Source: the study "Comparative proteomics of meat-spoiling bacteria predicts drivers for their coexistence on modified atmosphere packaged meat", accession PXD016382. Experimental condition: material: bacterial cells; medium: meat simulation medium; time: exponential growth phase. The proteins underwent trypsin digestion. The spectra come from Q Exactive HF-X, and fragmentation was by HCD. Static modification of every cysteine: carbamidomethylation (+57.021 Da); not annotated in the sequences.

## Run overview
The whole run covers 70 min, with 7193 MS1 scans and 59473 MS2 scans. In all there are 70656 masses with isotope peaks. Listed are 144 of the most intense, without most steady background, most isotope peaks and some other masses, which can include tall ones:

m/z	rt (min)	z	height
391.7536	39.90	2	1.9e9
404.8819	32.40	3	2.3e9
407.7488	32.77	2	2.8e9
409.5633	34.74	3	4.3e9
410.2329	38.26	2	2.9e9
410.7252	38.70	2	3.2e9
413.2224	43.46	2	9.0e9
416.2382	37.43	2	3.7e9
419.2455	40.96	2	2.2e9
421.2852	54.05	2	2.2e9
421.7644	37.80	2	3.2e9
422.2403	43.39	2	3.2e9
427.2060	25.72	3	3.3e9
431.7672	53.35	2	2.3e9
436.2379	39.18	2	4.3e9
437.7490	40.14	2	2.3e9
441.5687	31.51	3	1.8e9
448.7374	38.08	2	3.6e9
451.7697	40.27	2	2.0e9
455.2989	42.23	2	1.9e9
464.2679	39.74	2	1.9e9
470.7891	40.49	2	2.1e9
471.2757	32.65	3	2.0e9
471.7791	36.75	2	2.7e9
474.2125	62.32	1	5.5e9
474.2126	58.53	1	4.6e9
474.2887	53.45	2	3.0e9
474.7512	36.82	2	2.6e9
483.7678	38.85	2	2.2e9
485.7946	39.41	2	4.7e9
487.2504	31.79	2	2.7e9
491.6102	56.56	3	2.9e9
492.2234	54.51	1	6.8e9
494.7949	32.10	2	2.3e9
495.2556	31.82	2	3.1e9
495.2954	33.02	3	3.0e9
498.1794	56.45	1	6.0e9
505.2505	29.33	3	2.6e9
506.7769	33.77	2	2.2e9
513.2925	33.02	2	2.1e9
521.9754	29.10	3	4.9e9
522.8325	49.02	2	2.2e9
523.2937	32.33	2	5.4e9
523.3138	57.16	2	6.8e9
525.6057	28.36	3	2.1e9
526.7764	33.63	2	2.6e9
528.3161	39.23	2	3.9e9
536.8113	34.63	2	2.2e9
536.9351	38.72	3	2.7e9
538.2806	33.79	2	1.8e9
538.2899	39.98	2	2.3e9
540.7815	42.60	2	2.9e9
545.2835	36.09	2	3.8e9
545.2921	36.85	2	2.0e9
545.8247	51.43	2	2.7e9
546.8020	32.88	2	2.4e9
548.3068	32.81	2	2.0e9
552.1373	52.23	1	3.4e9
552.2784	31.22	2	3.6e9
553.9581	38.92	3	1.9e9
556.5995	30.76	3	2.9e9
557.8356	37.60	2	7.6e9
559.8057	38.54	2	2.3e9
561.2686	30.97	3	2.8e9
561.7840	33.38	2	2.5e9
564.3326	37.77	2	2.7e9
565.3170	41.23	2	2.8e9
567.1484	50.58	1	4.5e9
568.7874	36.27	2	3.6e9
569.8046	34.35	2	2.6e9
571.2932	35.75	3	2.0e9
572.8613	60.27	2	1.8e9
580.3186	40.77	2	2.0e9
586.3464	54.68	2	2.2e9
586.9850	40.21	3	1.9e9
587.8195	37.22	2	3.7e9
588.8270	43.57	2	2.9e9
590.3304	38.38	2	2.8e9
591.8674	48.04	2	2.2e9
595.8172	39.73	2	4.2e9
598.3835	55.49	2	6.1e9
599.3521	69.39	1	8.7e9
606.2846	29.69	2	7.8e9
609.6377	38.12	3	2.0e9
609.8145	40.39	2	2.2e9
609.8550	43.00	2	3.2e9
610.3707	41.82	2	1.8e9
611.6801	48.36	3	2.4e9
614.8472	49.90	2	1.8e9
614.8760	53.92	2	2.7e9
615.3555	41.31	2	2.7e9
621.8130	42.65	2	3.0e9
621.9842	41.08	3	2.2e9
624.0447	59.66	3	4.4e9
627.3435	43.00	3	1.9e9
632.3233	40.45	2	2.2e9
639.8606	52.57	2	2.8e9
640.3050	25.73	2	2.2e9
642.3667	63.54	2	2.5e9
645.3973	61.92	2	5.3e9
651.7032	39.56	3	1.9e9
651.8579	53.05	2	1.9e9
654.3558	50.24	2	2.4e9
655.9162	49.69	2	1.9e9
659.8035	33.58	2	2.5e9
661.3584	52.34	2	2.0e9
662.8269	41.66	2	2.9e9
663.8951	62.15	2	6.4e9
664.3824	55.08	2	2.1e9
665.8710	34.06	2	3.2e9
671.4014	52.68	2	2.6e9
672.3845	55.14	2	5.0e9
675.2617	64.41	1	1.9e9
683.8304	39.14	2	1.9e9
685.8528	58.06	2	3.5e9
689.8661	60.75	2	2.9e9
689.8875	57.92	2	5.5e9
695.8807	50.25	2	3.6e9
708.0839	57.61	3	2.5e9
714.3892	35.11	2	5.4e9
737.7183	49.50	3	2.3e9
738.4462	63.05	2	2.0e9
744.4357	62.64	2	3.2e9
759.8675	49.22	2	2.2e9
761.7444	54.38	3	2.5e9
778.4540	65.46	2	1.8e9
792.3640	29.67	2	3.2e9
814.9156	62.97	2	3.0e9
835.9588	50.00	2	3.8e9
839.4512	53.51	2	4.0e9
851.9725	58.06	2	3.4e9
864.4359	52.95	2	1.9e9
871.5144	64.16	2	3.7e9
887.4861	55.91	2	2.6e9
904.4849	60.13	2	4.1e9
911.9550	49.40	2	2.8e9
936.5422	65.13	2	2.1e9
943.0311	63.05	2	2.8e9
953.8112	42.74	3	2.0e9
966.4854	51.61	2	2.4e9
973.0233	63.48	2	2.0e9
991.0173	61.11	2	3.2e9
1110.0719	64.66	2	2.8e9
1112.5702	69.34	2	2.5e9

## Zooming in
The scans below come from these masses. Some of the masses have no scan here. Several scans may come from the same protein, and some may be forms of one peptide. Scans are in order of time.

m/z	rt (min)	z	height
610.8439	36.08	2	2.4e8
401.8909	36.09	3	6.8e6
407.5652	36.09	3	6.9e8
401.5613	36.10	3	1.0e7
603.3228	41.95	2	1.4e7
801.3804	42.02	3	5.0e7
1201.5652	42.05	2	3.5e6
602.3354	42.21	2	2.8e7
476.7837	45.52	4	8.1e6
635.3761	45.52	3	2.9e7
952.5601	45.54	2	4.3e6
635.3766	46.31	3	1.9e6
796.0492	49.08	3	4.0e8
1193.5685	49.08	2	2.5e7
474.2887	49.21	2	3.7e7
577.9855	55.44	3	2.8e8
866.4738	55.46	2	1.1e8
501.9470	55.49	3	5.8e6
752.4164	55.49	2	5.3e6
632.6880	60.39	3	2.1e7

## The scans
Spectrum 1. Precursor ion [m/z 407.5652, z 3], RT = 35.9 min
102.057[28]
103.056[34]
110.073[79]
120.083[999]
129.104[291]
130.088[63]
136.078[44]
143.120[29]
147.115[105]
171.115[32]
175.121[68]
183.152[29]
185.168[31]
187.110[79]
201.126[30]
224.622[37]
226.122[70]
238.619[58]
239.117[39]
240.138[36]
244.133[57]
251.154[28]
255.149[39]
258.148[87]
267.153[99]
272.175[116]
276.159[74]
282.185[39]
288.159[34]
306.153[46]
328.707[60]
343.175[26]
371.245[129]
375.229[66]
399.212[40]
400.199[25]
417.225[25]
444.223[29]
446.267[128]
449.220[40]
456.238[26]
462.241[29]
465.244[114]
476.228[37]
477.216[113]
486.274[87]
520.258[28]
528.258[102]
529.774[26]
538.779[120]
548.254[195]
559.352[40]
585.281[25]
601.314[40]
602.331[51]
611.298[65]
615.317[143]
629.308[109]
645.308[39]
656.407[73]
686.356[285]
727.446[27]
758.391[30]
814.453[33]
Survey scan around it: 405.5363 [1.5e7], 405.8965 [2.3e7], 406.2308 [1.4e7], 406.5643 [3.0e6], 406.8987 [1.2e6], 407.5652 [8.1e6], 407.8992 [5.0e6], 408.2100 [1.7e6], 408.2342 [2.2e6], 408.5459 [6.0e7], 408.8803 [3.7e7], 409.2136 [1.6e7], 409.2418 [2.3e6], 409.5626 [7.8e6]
Proposed peptide: QDLHAPLAVEK (confidence 99%)
What each peak is: 102.057 imm E; 110.073 imm H; 129.104 y1-H2O; 130.088 y1-NH3; 147.115 y1; 238.619 b4-H2O(2+); 258.148 y2-H2O; 276.159 y2; 282.185 int. APL; 328.707 y6(2+); 375.229 y3; 446.267 y4; 476.228 b4-H2O; 477.216 b4-NH3; 548.254 b5-NH3; 559.352 y5; 645.308 b6-NH3; 656.407 y6; 727.446 y7; 758.391 b7-NH3

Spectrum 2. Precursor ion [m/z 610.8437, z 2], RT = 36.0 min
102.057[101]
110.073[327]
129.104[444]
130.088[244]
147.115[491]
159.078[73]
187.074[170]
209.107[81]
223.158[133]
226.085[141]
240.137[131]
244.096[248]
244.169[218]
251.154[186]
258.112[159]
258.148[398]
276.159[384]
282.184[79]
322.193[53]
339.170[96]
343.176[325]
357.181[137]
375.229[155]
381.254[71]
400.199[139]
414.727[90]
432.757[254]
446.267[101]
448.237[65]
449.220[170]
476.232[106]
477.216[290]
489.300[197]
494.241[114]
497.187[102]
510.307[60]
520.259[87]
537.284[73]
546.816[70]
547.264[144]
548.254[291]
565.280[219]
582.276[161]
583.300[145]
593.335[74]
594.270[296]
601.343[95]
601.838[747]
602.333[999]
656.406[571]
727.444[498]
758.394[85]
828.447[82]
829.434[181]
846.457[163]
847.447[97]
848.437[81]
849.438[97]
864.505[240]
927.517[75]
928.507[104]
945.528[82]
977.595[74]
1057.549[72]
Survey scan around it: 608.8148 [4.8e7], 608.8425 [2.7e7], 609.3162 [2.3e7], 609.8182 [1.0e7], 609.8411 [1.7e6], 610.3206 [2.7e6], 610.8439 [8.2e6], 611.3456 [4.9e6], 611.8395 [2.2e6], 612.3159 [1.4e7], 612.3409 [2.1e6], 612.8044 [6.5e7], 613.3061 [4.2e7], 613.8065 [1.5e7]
The same neutral mass as scan 1, at another charge and at about the same time. Recurring here: that scan's y1, y2, y3, y4, y6 and y7.
Proposed peptide: QDLHAPLAVEK (confidence 99%)
What each peak is: 102.057 imm E; 110.073 imm H; 129.104 y1-H2O; 130.088 y1-NH3; 147.115 y1; 209.107 int. HA; 223.158 int. LH-CO; 226.085 b2-H2O; 244.096 b2; 251.154 int. LH; 258.148 y2-H2O; 276.159 y2; 282.184 int. APL; 322.193 int. LHA; 339.170 b3-H2O; 357.181 b3; 375.229 y3; 381.254 int. PLAV; 414.727 b8-H2O(2+); 432.757 y8(2+); 446.267 y4; 476.232 b4-H2O; 477.216 b4-NH3; 489.300 y9(2+); 494.241 b4; 537.284 a5; 546.816 y10(2+); 547.264 b5-H2O; 548.254 b5-NH3; 565.280 b5; 601.838 precursor-H2O(2+); 602.333 precursor-NH3(2+); 656.406 y6; 727.444 y7; 758.394 b7-NH3; 828.447 b8-H2O; 829.434 b8-NH3; 846.457 b8; 864.505 y8; 927.517 b9-H2O; 928.507 b9-NH3; 945.528 b9; 977.595 y9; 1057.549 b10-NH3

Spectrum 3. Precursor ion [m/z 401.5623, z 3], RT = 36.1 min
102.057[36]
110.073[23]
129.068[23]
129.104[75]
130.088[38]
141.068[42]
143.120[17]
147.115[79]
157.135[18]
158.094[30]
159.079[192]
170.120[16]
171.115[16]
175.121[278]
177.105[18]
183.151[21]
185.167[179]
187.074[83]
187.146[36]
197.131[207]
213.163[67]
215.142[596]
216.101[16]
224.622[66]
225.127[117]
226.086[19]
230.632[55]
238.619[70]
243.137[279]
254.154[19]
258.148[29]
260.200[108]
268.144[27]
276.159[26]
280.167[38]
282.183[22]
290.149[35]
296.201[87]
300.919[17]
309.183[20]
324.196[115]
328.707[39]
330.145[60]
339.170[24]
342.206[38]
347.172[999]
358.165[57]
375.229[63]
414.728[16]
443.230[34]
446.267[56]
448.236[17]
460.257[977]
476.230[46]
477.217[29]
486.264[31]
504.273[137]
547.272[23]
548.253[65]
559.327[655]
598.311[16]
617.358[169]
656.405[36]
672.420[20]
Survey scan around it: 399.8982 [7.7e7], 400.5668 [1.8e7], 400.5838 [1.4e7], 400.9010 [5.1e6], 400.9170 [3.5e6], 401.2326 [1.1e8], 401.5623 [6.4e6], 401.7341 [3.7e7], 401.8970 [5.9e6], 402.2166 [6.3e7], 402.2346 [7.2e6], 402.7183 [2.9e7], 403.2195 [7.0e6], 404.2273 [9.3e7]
Proposed peptide: QD(-h2o)LHAPLAVEK (confidence 35%)
What each peak is: 102.057 imm E; 110.073 imm H; 129.104 y1-H2O; 130.088 y1-NH3; 147.115 y1; 226.086 b2; 238.619 b4(2+); 258.148 y2-H2O; 276.159 y2; 328.707 y6(2+); 339.170 b3; 375.229 y3; 414.728 b8(2+); 446.267 y4; 448.236 a4; 476.230 b4; 547.272 b5; 656.405 y6

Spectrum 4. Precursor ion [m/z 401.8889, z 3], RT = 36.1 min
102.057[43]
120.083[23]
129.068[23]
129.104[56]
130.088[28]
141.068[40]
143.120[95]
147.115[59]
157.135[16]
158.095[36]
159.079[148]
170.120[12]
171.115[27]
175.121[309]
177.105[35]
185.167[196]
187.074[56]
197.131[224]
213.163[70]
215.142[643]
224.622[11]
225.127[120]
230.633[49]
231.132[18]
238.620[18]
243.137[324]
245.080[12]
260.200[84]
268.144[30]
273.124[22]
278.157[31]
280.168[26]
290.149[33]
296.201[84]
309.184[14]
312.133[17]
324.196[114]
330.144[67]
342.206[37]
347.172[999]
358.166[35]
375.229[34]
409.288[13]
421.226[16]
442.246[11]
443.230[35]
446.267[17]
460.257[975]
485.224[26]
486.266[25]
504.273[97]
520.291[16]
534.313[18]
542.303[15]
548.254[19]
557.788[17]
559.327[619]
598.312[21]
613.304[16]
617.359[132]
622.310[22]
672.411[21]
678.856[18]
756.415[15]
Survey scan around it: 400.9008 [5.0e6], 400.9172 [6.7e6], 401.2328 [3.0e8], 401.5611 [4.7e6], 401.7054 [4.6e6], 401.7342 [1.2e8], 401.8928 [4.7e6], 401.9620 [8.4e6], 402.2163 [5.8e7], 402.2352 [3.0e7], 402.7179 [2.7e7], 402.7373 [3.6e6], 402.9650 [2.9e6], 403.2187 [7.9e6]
Relative to scan 2, this peptide measures about 17.03 Da lighter. The peaks in common include scan 2's y1, y3 and y4. Moved by the same mass: scan 2's b5 to 548.254.
Proposed peptide: (pyro)-QDLHAPLAVEK (confidence 55%)
What each peak is: 130.088 y1-NH3; 147.115 y1; 375.229 y3; 446.267 y4; 548.254 b5

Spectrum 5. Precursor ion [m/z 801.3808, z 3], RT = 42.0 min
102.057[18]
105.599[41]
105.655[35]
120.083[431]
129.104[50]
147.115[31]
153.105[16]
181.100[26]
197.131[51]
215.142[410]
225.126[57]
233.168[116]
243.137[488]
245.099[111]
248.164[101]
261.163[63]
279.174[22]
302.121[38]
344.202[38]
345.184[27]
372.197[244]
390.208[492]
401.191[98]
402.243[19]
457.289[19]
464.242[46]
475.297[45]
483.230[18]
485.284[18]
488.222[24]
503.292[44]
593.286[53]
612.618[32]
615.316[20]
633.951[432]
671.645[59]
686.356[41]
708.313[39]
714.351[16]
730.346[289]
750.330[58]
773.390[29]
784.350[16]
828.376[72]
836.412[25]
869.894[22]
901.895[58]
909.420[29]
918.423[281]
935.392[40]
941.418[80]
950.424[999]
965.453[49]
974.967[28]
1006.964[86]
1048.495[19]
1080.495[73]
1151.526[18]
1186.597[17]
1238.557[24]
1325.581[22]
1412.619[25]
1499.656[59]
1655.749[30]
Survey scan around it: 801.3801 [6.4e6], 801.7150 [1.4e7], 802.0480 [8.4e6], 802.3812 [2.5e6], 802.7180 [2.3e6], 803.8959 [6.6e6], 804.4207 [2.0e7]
Proposed peptide: EIFLPM(diox)GVASSSADEKDESETK (confidence 85%)
What each peak is: 102.057 a1; 120.083 imm F; 129.104 y1-H2O; 147.115 y1; 215.142 a2; 225.126 b2-H2O; 233.168 int. IF-CO; 243.137 b2; 248.164 y2; 261.163 int. IF; 345.184 int. VASS; 372.197 b3-H2O; 390.208 b3; 464.242 y4; 475.297 a4; 483.230 y8(2+); 485.284 b4-H2O; 488.222 int. PM(diox)GVA; 503.292 b4; 593.286 y5; 671.645 y19(3+); 708.313 y6; 836.412 y7; 901.895 y17(2+); 941.418 y18-H2O(2+); 950.424 y18(2+); 965.453 y8; 1006.964 y19(2+); 1080.495 y20(2+); 1151.526 y10; 1238.557 y11; 1325.581 y12; 1412.619 y13

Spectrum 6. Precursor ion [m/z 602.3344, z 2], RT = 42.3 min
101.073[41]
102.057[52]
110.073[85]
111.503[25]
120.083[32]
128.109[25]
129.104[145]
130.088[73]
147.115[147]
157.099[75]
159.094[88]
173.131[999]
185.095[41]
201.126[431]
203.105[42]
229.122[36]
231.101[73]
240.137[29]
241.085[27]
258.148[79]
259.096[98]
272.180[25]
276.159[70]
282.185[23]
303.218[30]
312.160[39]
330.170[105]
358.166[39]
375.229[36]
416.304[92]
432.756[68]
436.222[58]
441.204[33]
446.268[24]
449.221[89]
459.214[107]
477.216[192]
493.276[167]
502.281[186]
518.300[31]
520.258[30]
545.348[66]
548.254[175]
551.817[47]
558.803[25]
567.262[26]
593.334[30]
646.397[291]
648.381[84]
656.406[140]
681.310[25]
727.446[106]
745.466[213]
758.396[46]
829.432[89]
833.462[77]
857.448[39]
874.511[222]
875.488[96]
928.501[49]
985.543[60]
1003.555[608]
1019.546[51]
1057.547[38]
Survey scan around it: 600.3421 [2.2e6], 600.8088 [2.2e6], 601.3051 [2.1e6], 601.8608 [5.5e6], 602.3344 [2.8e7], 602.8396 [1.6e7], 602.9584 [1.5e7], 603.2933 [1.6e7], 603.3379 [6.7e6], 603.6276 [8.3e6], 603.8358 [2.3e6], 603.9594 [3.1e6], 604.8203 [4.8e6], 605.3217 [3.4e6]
Relative to scan 2, the neutral mass is about 17.02 Da lighter. Recurring here: scan 2's y1, y2, y3, y4, y6, y7 and y8(2+). Shifted by that mass: scan 2's b4 to 477.216, b5 to 548.254, b8 to 829.432, b9 to 928.501.
Proposed peptide: (pyro)-QDLHAPLAVEK (confidence 90%)
What each peak is: 101.073 imm Q; 102.057 imm E; 110.073 imm H; 129.104 y1-H2O; 130.088 y1-NH3; 147.115 y1; 258.148 y2-H2O; 276.159 y2; 282.185 int. APL; 312.160 a3; 375.229 y3; 432.756 y8(2+); 446.268 y4; 449.221 a4; 477.216 b4; 520.258 a5; 548.254 b5; 656.406 y6; 727.446 y7; 758.396 b7; 829.432 b8; 928.501 b9; 1057.547 b10

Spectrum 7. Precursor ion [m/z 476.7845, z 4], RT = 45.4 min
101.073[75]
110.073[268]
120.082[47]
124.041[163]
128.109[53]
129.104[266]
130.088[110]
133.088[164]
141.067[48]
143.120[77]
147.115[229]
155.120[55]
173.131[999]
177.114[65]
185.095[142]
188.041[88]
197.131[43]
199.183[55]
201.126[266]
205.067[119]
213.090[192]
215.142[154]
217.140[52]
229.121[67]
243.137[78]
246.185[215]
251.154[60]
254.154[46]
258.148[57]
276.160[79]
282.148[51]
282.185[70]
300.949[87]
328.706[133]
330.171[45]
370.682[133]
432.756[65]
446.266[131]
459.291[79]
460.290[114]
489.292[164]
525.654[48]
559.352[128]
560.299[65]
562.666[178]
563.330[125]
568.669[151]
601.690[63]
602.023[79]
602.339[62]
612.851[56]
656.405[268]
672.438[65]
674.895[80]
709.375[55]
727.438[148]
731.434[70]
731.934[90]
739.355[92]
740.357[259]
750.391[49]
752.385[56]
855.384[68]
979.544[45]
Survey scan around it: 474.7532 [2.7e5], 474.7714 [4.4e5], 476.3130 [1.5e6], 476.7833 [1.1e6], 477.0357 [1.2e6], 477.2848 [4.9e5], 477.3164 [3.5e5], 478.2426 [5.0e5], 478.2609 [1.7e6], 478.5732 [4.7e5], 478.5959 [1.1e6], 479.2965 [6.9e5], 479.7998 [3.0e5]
Against scan 1, this peptide measures about 683.44 Da heavier. Recurring here: that scan's y1, y2, y4, y5, y6, y6(2+) and y7.
Proposed peptide: TVEILKQDLHAPLAVEK (confidence 99%)
What each peak is: 101.073 imm Q; 110.073 imm H; 129.104 y1-H2O; 130.088 y1-NH3; 147.115 y1; 173.131 a2; 201.126 b2; 215.142 int. EI-CO; 229.121 int. VE; 243.137 int. EI; 251.154 int. LH; 258.148 y2-H2O; 276.160 y2; 282.185 int. APL; 328.706 y6(2+); 330.171 b3; 432.756 y8(2+); 446.266 y4; 525.654 y14(3+); 559.352 y5; 568.669 y15(3+); 601.690 y16(3+); 602.023 y16(3+)+i; 656.405 y6; 674.895 y12(2+); 727.438 y7; 731.434 y13(2+); 731.934 y13(2+)+i

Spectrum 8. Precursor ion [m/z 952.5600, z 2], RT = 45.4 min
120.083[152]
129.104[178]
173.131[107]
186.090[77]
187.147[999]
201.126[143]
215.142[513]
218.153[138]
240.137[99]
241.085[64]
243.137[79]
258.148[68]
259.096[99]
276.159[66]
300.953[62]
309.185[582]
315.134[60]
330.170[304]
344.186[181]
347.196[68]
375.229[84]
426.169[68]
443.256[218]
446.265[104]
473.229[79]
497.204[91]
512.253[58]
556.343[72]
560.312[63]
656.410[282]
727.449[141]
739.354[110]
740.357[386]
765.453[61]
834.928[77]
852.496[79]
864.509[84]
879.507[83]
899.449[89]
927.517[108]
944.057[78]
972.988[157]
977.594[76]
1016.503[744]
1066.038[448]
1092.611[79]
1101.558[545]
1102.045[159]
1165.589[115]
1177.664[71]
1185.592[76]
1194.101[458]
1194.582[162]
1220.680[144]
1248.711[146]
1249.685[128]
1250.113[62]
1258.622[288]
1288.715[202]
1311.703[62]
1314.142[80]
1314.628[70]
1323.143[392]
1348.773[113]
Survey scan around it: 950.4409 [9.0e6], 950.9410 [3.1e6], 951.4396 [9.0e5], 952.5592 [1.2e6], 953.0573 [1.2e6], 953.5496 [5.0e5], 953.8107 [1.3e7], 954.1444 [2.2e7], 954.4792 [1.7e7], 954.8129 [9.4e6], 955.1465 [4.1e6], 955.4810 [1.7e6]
Same neutral mass as scan 7, at another charge and at about the same time. Recurring here: that scan's b2, b3, y2, y4, y6 and y7.
Proposed peptide: TVEILKQDLHAPLAVEK (confidence 99%)
What each peak is: 129.104 y1-H2O; 173.131 a2; 201.126 b2; 258.148 y2-H2O; 276.159 y2; 330.170 b3; 375.229 y3; 443.256 b4; 446.265 y4; 556.343 b5; 656.410 y6; 727.449 y7; 765.453 b14(2+); 852.496 y15(2+); 864.509 y8; 879.507 b16(2+); 927.517 b8; 944.057 precursor-NH3(2+); 977.594 y9; 1092.611 y10; 1177.664 b10; 1220.680 y11; 1248.711 b11; 1348.773 y12

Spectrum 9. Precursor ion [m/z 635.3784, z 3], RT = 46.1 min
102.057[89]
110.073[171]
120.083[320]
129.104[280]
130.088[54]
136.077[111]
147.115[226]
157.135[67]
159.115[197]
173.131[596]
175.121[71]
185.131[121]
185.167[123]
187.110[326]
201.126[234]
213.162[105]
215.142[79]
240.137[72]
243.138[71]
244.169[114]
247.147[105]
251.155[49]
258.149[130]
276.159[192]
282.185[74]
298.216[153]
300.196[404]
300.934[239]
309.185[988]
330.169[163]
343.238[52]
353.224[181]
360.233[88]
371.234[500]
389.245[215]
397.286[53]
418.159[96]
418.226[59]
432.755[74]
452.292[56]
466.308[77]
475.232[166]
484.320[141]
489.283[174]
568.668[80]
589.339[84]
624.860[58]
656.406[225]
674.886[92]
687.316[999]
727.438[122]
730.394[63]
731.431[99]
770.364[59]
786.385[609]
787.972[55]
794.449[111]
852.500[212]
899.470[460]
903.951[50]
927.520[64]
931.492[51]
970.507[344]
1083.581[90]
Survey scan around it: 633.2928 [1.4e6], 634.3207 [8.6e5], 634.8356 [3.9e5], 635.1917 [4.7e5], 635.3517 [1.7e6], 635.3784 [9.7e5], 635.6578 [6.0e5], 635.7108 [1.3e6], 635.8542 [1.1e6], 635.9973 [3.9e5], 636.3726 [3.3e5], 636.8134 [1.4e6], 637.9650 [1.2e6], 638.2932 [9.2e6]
The same neutral mass as scan 7, in a different charge state. The peaks in common include that scan's y1, y2, y6, y7, y8(2+), y12(2+), y13(2+) and y15(3+).
Proposed peptide: TVEILKQDLHAPLAVEK (confidence 99%)
What each peak is: 102.057 imm E; 110.073 imm H; 129.104 y1-H2O; 130.088 y1-NH3; 147.115 y1; 173.131 a2; 201.126 b2; 258.149 y2-H2O; 276.159 y2; 282.185 int. APL; 330.169 b3; 353.224 int. APLA; 432.755 y8(2+); 568.668 y15(3+); 589.339 b10(2+); 624.860 b11(2+); 656.406 y6; 674.886 y12(2+); 727.438 y7; 731.431 y13(2+); 787.972 y14(2+); 852.500 y15(2+); 927.520 b8
Probably co-isolated: SVLAIVPDNGER, charge 2, m/z 635.35; its peaks: 175.121 y1; 187.110 b2; 300.196 b3; 371.234 b4; 475.232 y4; 484.320 b5; 687.316 y6; 786.385 y7; 899.470 y8; 970.507 y9

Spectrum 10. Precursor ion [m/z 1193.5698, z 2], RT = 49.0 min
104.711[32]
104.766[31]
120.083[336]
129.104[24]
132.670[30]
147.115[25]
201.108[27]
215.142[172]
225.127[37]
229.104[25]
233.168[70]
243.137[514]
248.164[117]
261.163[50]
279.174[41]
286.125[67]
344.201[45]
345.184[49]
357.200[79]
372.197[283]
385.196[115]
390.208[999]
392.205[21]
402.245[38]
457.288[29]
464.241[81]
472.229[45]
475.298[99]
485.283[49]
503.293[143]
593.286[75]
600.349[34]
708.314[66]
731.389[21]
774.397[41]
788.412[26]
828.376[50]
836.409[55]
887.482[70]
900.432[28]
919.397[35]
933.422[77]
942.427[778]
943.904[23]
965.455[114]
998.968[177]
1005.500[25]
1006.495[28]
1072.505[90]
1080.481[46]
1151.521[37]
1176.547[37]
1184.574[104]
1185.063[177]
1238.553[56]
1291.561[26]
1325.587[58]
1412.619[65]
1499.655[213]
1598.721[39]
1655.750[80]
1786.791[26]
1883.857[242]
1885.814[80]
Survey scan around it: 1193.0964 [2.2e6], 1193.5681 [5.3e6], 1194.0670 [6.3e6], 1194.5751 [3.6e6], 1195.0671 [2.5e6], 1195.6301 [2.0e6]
Compared with scan 5, the neutral mass is about 16.00 Da lighter. The peaks in common include scan 5's y5, y6, y7, y8, y10, y11, y12 and y13. Shifted by that mass, divided by the ion's charge: scan 5's y18(2+) to 942.427, y19(2+) to 998.968, y20(2+) to 1072.505.
Proposed peptide: EIFLPM(ox)GVASSSADEKDESETK (confidence 99%)
What each peak is: 120.083 imm F; 129.104 y1-H2O; 147.115 y1; 215.142 a2; 225.127 b2-H2O; 233.168 int. IF-CO; 243.137 b2; 248.164 y2; 261.163 int. IF; 345.184 int. VASS; 372.197 b3-H2O; 390.208 b3; 464.241 y4; 472.229 int. PM(ox)GVA; 475.298 a4; 485.283 b4-H2O; 503.293 b4; 593.286 y5; 600.349 b5; 708.314 y6; 836.409 y7; 933.422 y18-H2O(2+); 942.427 y18(2+); 965.455 y8; 998.968 y19(2+); 1072.505 y20(2+); 1080.481 y9; 1151.521 y10; 1185.063 precursor-NH3(2+); 1238.553 y11; 1325.587 y12; 1412.619 y13; 1786.791 y17; 1883.857 y18

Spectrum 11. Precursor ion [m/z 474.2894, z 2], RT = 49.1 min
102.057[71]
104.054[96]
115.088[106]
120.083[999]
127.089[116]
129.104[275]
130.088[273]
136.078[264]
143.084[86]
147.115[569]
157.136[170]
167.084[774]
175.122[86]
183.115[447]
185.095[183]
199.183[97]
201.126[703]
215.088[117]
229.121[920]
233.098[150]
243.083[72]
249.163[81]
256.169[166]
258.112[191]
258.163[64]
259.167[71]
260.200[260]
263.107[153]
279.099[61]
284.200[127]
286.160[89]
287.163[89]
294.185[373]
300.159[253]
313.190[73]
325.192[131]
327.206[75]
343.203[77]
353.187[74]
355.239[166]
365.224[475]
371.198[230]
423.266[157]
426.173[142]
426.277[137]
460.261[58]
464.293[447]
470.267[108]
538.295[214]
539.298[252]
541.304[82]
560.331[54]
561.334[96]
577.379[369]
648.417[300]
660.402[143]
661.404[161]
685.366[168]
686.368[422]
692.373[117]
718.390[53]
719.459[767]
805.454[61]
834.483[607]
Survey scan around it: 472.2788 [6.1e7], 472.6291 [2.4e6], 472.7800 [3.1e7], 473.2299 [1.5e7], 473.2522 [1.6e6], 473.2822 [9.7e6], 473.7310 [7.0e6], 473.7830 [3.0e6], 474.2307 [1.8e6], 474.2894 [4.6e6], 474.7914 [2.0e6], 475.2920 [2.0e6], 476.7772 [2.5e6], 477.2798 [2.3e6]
Proposed peptide: LDAAIVAFK (confidence 99%)
What each peak is: 115.088 int. AA-CO; 120.083 imm F; 129.104 y1-H2O; 130.088 y1-NH3; 143.084 int. AA; 147.115 y1; 201.126 a2; 229.121 b2; 256.169 int. AAI; 258.112 int. DAA; 284.200 int. AIV; 294.185 y2; 300.159 b3; 343.203 a4; 353.187 b4-H2O; 355.239 int. AAIV; 365.224 y3; 371.198 b4; 464.293 y4; 577.379 y5; 648.417 y6; 719.459 y7; 834.483 y8

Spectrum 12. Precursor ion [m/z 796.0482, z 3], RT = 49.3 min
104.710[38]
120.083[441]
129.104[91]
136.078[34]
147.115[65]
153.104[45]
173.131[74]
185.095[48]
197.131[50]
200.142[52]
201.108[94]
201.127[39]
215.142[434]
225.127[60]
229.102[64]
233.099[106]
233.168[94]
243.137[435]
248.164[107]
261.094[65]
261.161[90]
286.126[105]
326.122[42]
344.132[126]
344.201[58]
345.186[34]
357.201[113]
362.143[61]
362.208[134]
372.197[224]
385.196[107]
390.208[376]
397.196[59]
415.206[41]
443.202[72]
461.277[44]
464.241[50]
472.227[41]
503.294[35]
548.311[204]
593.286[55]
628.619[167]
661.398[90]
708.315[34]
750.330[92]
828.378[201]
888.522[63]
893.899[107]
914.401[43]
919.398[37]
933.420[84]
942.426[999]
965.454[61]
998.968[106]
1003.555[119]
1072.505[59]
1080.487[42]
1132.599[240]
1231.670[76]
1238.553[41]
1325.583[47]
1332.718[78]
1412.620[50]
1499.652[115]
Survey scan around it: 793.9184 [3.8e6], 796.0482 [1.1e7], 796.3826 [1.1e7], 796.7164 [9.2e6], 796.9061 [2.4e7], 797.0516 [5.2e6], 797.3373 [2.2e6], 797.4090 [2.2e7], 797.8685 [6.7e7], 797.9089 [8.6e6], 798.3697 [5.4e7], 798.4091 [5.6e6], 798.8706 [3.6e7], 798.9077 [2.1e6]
The same neutral mass as scan 10, in a different charge state and at about the same time. Shared peaks include scan 10's y8, y9, y11, y12, y13, y18(2+), y19(2+) and y20(2+).
Proposed peptide: EIFLPM(ox)GVASSSADEKDESETK (confidence 99%)
What each peak is: 120.083 imm F; 129.104 y1-H2O; 147.115 y1; 215.142 a2; 225.127 b2-H2O; 233.168 int. IF-CO; 243.137 b2; 248.164 y2; 261.161 int. IF; 372.197 b3-H2O; 390.208 b3; 415.206 int. LPM(ox)G; 464.241 y4; 472.227 int. PM(ox)GVA; 503.294 b4; 593.286 y5; 708.315 y6; 893.899 y17(2+); 933.420 y18-H2O(2+); 942.426 y18(2+); 965.454 y8; 998.968 y19(2+); 1072.505 y20(2+); 1080.487 y9; 1238.553 y11; 1325.583 y12; 1412.620 y13

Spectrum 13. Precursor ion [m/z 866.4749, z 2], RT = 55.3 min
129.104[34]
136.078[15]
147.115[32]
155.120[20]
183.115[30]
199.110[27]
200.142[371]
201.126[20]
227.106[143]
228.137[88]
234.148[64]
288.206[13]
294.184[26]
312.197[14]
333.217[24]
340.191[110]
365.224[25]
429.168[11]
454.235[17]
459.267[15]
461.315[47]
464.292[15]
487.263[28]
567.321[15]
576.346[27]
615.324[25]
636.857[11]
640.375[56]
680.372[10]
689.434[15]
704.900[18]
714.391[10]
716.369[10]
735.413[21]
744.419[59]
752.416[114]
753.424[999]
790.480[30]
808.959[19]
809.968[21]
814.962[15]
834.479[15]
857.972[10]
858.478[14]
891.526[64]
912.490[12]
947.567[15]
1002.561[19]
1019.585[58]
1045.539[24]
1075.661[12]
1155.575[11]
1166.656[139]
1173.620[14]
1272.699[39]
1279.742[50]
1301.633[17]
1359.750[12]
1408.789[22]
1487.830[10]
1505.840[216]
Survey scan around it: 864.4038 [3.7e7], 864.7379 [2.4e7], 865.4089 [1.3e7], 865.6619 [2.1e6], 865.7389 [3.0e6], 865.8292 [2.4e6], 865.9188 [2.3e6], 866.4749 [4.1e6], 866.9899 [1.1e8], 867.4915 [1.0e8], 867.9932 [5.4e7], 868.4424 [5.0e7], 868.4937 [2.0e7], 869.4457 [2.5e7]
Compared with scan 11, the neutral mass is about 784.37 Da heavier. Shared peaks include that scan's y1, y2, y3, y4 and y8. Moved by the same mass: scan 11's b4 to 1155.575 (b11 here).
Proposed peptide: DLPDSEKLDAAIVAFK (confidence 90%)
What each peak is: 129.104 y1-H2O; 147.115 y1; 201.126 a2; 294.184 y2; 365.224 y3; 464.292 y4; 752.416 y14(2+); 808.959 y15(2+); 834.479 y8; 947.567 y9; 1075.661 y10; 1155.575 b11
Probably co-isolated: NIPEIFQTTIDKVSK, charge 2, m/z 866.99; its peaks: 228.137 b2; 234.148 y2; 333.217 y3; 454.235 b4; 461.315 y4; 567.321 b5; 576.346 y5; 714.391 b6; 790.480 y7; 891.526 y8; 1019.585 y9; 1166.656 y10; 1279.742 y11; 1408.789 y12; 1505.840 y13

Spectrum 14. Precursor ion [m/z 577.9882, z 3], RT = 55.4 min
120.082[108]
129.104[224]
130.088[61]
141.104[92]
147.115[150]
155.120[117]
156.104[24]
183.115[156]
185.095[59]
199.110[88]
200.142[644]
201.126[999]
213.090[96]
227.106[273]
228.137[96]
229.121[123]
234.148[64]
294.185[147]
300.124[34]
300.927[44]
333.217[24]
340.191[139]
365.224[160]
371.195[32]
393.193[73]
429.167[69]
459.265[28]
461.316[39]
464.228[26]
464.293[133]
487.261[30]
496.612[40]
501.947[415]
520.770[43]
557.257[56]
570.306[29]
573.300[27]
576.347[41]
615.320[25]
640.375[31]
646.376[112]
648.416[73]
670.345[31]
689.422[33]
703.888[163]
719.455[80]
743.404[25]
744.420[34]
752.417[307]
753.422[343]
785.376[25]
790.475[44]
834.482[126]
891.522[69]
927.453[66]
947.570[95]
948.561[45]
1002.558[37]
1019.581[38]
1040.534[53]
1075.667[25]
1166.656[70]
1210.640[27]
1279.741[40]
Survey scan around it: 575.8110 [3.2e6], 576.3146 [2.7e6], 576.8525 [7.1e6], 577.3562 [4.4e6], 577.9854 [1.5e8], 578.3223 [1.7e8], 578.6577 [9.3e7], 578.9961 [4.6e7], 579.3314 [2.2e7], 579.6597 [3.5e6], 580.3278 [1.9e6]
Same neutral mass as scan 13, in a different charge state and at about the same time. The peaks in common include scan 13's y1, y2, y3, y4, y8, y9, y10 and y14(2+).
Proposed peptide: DLPDSEKLDAAIVAFK (confidence 99%)
What each peak is: 120.082 imm F; 129.104 y1-H2O; 130.088 y1-NH3; 147.115 y1; 183.115 y3(2+); 185.095 int. PD-CO; 201.126 a2; 213.090 int. PD; 229.121 b2; 294.185 y2; 300.124 int. PDS; 365.224 y3; 371.195 int. LDAA; 393.193 b7(2+); 429.167 int. PDSE; 464.293 y4; 501.947 y14(3+); 646.376 y12(2+); 648.416 y6; 670.345 int. PDSEKL; 703.888 y13(2+); 719.455 y7; 743.404 y14-H2O(2+); 752.417 y14(2+); 785.376 b7; 834.482 y8; 947.570 y9; 1075.667 y10
Probably co-isolated: NIPEIFQTTIDKVSK, charge 3, m/z 578.33; its peaks: 228.137 b2; 234.148 y2; 333.217 y3; 461.316 y4; 576.347 y5; 790.475 y7; 891.522 y8; 1019.581 y9; 1166.656 y10; 1279.741 y11

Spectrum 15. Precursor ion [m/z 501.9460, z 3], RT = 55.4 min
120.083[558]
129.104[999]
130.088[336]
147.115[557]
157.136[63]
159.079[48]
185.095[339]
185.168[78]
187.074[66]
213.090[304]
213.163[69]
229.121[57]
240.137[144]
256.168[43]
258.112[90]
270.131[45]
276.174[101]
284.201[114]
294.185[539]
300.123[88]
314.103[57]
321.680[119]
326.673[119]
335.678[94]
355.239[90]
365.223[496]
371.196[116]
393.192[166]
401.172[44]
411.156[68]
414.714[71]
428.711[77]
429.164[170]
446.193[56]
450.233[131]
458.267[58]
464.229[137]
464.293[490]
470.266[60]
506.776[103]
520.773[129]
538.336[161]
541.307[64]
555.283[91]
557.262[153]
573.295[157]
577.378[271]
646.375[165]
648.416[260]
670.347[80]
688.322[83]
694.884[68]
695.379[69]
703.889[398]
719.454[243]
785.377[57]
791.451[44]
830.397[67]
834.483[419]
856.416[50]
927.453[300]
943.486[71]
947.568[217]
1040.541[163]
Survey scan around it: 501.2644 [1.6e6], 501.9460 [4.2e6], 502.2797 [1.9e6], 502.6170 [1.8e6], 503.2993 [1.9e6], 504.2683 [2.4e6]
Relative to scan 13, the neutral mass is about 228.12 Da lighter. The two peak together, so the shorter may have broken off the longer in the ion source. Shared peaks include scan 13's y1, y2, y3, y4, y8 and y9. Shifted by that mass: scan 13's b11 to 927.453 (b9 here).
Proposed peptide: PDSEKLDAAIVAFK (confidence 99%)
What each peak is: 120.083 imm F; 129.104 y1-H2O; 130.088 y1-NH3; 147.115 y1; 159.079 int. DA-CO; 185.095 a2; 185.168 int. IV-CO; 187.074 int. DA; 213.090 b2; 213.163 int. IV; 229.121 int. LD; 256.168 int. AAI; 258.112 int. DAA; 270.131 b5-H2O(2+); 276.174 y2-H2O; 284.201 int. AIV; 294.185 y2; 300.123 b3; 326.673 b6-H2O(2+); 335.678 b6(2+); 355.239 int. AAIV; 365.223 y3; 371.196 int. LDAA; 393.192 b7(2+); 401.172 a4; 411.156 b4-H2O; 428.711 b8(2+); 429.164 b4; 458.267 int. SEKL; 464.229 b9(2+); 464.293 y4; 520.773 b10(2+); 538.336 y10(2+); 557.262 b5; 577.378 y5; 646.375 y12(2+); 648.416 y6; 670.347 b6; 694.884 y13-H2O(2+); 695.379 y13-NH3(2+); 703.889 y13(2+); 719.454 y7; 785.377 b7; 834.483 y8; 856.416 b8; 927.453 b9; 947.568 y9; 1040.541 b10

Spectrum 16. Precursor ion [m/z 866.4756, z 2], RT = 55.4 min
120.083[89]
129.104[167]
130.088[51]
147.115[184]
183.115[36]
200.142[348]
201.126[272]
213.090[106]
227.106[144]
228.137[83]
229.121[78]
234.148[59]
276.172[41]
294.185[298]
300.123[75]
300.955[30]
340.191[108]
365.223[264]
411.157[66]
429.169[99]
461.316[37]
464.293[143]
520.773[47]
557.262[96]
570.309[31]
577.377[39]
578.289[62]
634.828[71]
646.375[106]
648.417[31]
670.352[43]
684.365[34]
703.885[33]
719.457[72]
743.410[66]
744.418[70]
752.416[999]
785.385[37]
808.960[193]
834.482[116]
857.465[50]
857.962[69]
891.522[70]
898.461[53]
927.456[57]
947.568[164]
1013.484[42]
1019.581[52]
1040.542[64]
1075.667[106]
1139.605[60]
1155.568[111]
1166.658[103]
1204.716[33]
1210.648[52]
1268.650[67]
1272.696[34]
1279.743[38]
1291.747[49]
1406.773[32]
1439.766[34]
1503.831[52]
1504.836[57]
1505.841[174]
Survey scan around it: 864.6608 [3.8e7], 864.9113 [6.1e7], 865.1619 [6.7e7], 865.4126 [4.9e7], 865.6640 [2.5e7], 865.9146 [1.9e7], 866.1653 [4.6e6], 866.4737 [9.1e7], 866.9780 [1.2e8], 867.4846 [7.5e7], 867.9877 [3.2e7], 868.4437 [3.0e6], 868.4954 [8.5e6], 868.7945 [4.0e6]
The same precursor as scan 13 and at about the same time. Shared peaks include that scan's y2, y3, y4, y8, y9, y10, y14(2+) and y15(2+).
Proposed peptide: DLPDSEKLDAAIVAFK (confidence 99%)
What each peak is: 120.083 imm F; 129.104 y1-H2O; 130.088 y1-NH3; 147.115 y1; 201.126 a2; 213.090 int. PD; 229.121 b2; 276.172 y2-H2O; 294.185 y2; 300.123 int. PDS; 365.223 y3; 429.169 int. PDSE; 464.293 y4; 557.262 int. PDSEK; 577.377 y5; 578.289 b11(2+); 634.828 b12(2+); 646.375 y12(2+); 648.417 y6; 670.352 int. PDSEKL; 684.365 b13(2+); 703.885 y13(2+); 719.457 y7; 743.410 y14-H2O(2+); 752.416 y14(2+); 785.385 b7; 808.960 y15(2+); 834.482 y8; 857.465 precursor-H2O(2+); 857.962 precursor-NH3(2+); 898.461 b8; 947.568 y9; 1013.484 b9; 1075.667 y10; 1155.568 b11; 1204.716 y11; 1268.650 b12; 1291.747 y12; 1406.773 y13; 1503.831 y14; 1504.836 y14+i
Probably co-isolated: NIPEIFQTTIDKVSK, charge 2, m/z 866.99; its peaks: 228.137 b2; 234.148 y2; 461.316 y4; 891.522 y8; 1019.581 y9; 1166.658 y10; 1279.743 y11; 1505.841 y13

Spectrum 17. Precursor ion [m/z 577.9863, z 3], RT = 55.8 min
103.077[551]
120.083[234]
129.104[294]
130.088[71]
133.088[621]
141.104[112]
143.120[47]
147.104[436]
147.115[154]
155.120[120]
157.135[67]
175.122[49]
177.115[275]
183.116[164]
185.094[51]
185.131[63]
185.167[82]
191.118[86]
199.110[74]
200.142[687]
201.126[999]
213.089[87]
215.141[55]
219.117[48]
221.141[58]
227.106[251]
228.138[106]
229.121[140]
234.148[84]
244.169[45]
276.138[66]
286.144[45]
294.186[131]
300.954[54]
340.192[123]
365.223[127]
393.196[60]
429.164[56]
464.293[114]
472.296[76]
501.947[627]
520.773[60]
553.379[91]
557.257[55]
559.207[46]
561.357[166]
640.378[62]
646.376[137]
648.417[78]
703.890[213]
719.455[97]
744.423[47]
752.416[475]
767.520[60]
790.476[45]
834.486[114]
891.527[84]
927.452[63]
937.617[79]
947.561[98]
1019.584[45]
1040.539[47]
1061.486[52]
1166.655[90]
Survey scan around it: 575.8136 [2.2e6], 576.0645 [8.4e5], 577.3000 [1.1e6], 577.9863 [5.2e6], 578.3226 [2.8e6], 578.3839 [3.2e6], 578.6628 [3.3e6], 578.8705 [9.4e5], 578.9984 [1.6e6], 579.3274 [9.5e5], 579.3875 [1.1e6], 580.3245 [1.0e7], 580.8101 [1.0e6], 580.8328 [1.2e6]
The same neutral mass as scan 16, in a different charge state and at about the same time. Recurring here: that scan's y4, y6, y7, y8, y9, y12(2+), y13(2+) and y14(2+).
Proposed peptide: DLPDSEKLDAAIVAFK (confidence 99%)
What each peak is: 120.083 imm F; 129.104 y1-H2O; 130.088 y1-NH3; 147.115 y1; 183.116 y3(2+); 201.126 a2; 229.121 b2; 294.186 y2; 365.223 y3; 393.196 b7(2+); 464.293 y4; 501.947 y14(3+); 646.376 y12(2+); 648.417 y6; 703.890 y13(2+); 719.455 y7; 752.416 y14(2+); 834.486 y8; 947.561 y9
Probably co-isolated: NIPEIFQTTIDKVSK, charge 3, m/z 578.33; its peaks: 228.138 b2; 234.148 y2; 790.476 y7; 891.527 y8; 1019.584 y9; 1166.655 y10

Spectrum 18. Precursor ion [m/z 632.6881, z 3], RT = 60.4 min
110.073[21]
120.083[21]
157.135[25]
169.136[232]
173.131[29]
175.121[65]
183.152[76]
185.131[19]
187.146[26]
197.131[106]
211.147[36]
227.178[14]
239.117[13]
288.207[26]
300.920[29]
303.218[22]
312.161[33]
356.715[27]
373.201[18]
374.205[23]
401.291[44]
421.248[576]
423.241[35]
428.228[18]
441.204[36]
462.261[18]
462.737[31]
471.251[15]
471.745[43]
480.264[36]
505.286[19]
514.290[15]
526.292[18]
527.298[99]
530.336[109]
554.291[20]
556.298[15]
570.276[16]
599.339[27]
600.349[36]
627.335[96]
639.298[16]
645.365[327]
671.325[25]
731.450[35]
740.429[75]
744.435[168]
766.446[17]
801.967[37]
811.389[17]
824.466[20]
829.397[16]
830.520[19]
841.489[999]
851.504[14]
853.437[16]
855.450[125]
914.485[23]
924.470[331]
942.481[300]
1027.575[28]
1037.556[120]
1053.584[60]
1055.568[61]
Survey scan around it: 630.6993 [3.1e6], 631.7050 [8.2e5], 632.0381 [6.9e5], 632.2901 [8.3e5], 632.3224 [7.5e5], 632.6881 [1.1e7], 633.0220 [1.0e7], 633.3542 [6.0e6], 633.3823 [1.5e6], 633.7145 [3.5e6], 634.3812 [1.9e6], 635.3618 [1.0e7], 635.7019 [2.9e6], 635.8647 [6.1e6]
Proposed peptide: ALTHGFLDSIPVDEILR (confidence 99%)
What each peak is: 110.073 imm H; 120.083 imm F; 157.135 a2; 169.136 int. PV-CO; 175.121 y1; 183.152 int. IP-CO; 185.131 b2; 197.131 int. PV; 211.147 int. IP; 227.178 int. IL; 239.117 int. TH; 288.207 y2; 312.161 int. PVD; 401.291 y3; 421.248 y7(2+); 423.241 b4; 428.228 b8(2+); 441.204 int. PVDE; 462.737 b9-H2O(2+); 471.251 int. DEIL; 471.745 b9(2+); 480.264 b5; 530.336 y4; 554.291 int. PVDEI; 599.339 a6; 627.335 b6; 645.365 y5; 744.435 y6; 824.466 y7-NH3; 841.489 y7; 855.450 b8; 914.485 a9; 924.470 b9-H2O; 942.481 b9; 1027.575 a10; 1037.556 b10-H2O; 1055.568 b10

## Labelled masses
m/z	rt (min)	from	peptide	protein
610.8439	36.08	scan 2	QDLHAPLAVEK	atpA
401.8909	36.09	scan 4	(pyro)-QDLHAPLAVEK (uncertain)	atpA, if the peptide is right
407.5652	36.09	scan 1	QDLHAPLAVEK	atpA
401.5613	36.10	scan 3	QD(-h2o)LHAPLAVEK (only a guess)	atpA, if the peptide is right
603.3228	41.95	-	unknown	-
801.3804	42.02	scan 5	EIFLPM(diox)GVASSSADEKDESETK	atpA
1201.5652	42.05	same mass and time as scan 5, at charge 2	EIFLPM(diox)GVASSSADEKDESETK	atpA
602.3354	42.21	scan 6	(pyro)-QDLHAPLAVEK	atpA
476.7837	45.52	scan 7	TVEILKQDLHAPLAVEK	atpA
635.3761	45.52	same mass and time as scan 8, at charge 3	TVEILKQDLHAPLAVEK	atpA
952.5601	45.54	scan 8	TVEILKQDLHAPLAVEK	atpA
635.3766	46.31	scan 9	TVEILKQDLHAPLAVEK	atpA
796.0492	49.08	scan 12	EIFLPM(ox)GVASSSADEKDESETK	atpA
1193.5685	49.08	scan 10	EIFLPM(ox)GVASSSADEKDESETK	atpA
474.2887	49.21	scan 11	LDAAIVAFK	atpA
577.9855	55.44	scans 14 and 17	DLPDSEKLDAAIVAFK	atpA
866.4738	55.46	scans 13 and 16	DLPDSEKLDAAIVAFK	atpA
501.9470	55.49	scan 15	PDSEKLDAAIVAFK	atpA
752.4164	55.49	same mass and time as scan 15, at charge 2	PDSEKLDAAIVAFK	atpA
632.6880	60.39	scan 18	ALTHGFLDSIPVDEILR	atpA

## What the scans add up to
- Scans 1, 2, 5, 6, 7, 8, 9, 10, 11, 12, 13, 14, 15, 16, 17 and 18: 7 peptides of ATP synthase subunit alpha (atpA, A0A2R7ZYM2). These scans cover residues 416-432, 439-455 and 480-517 of its 517 residues. Scans 3 and 4 may belong here too.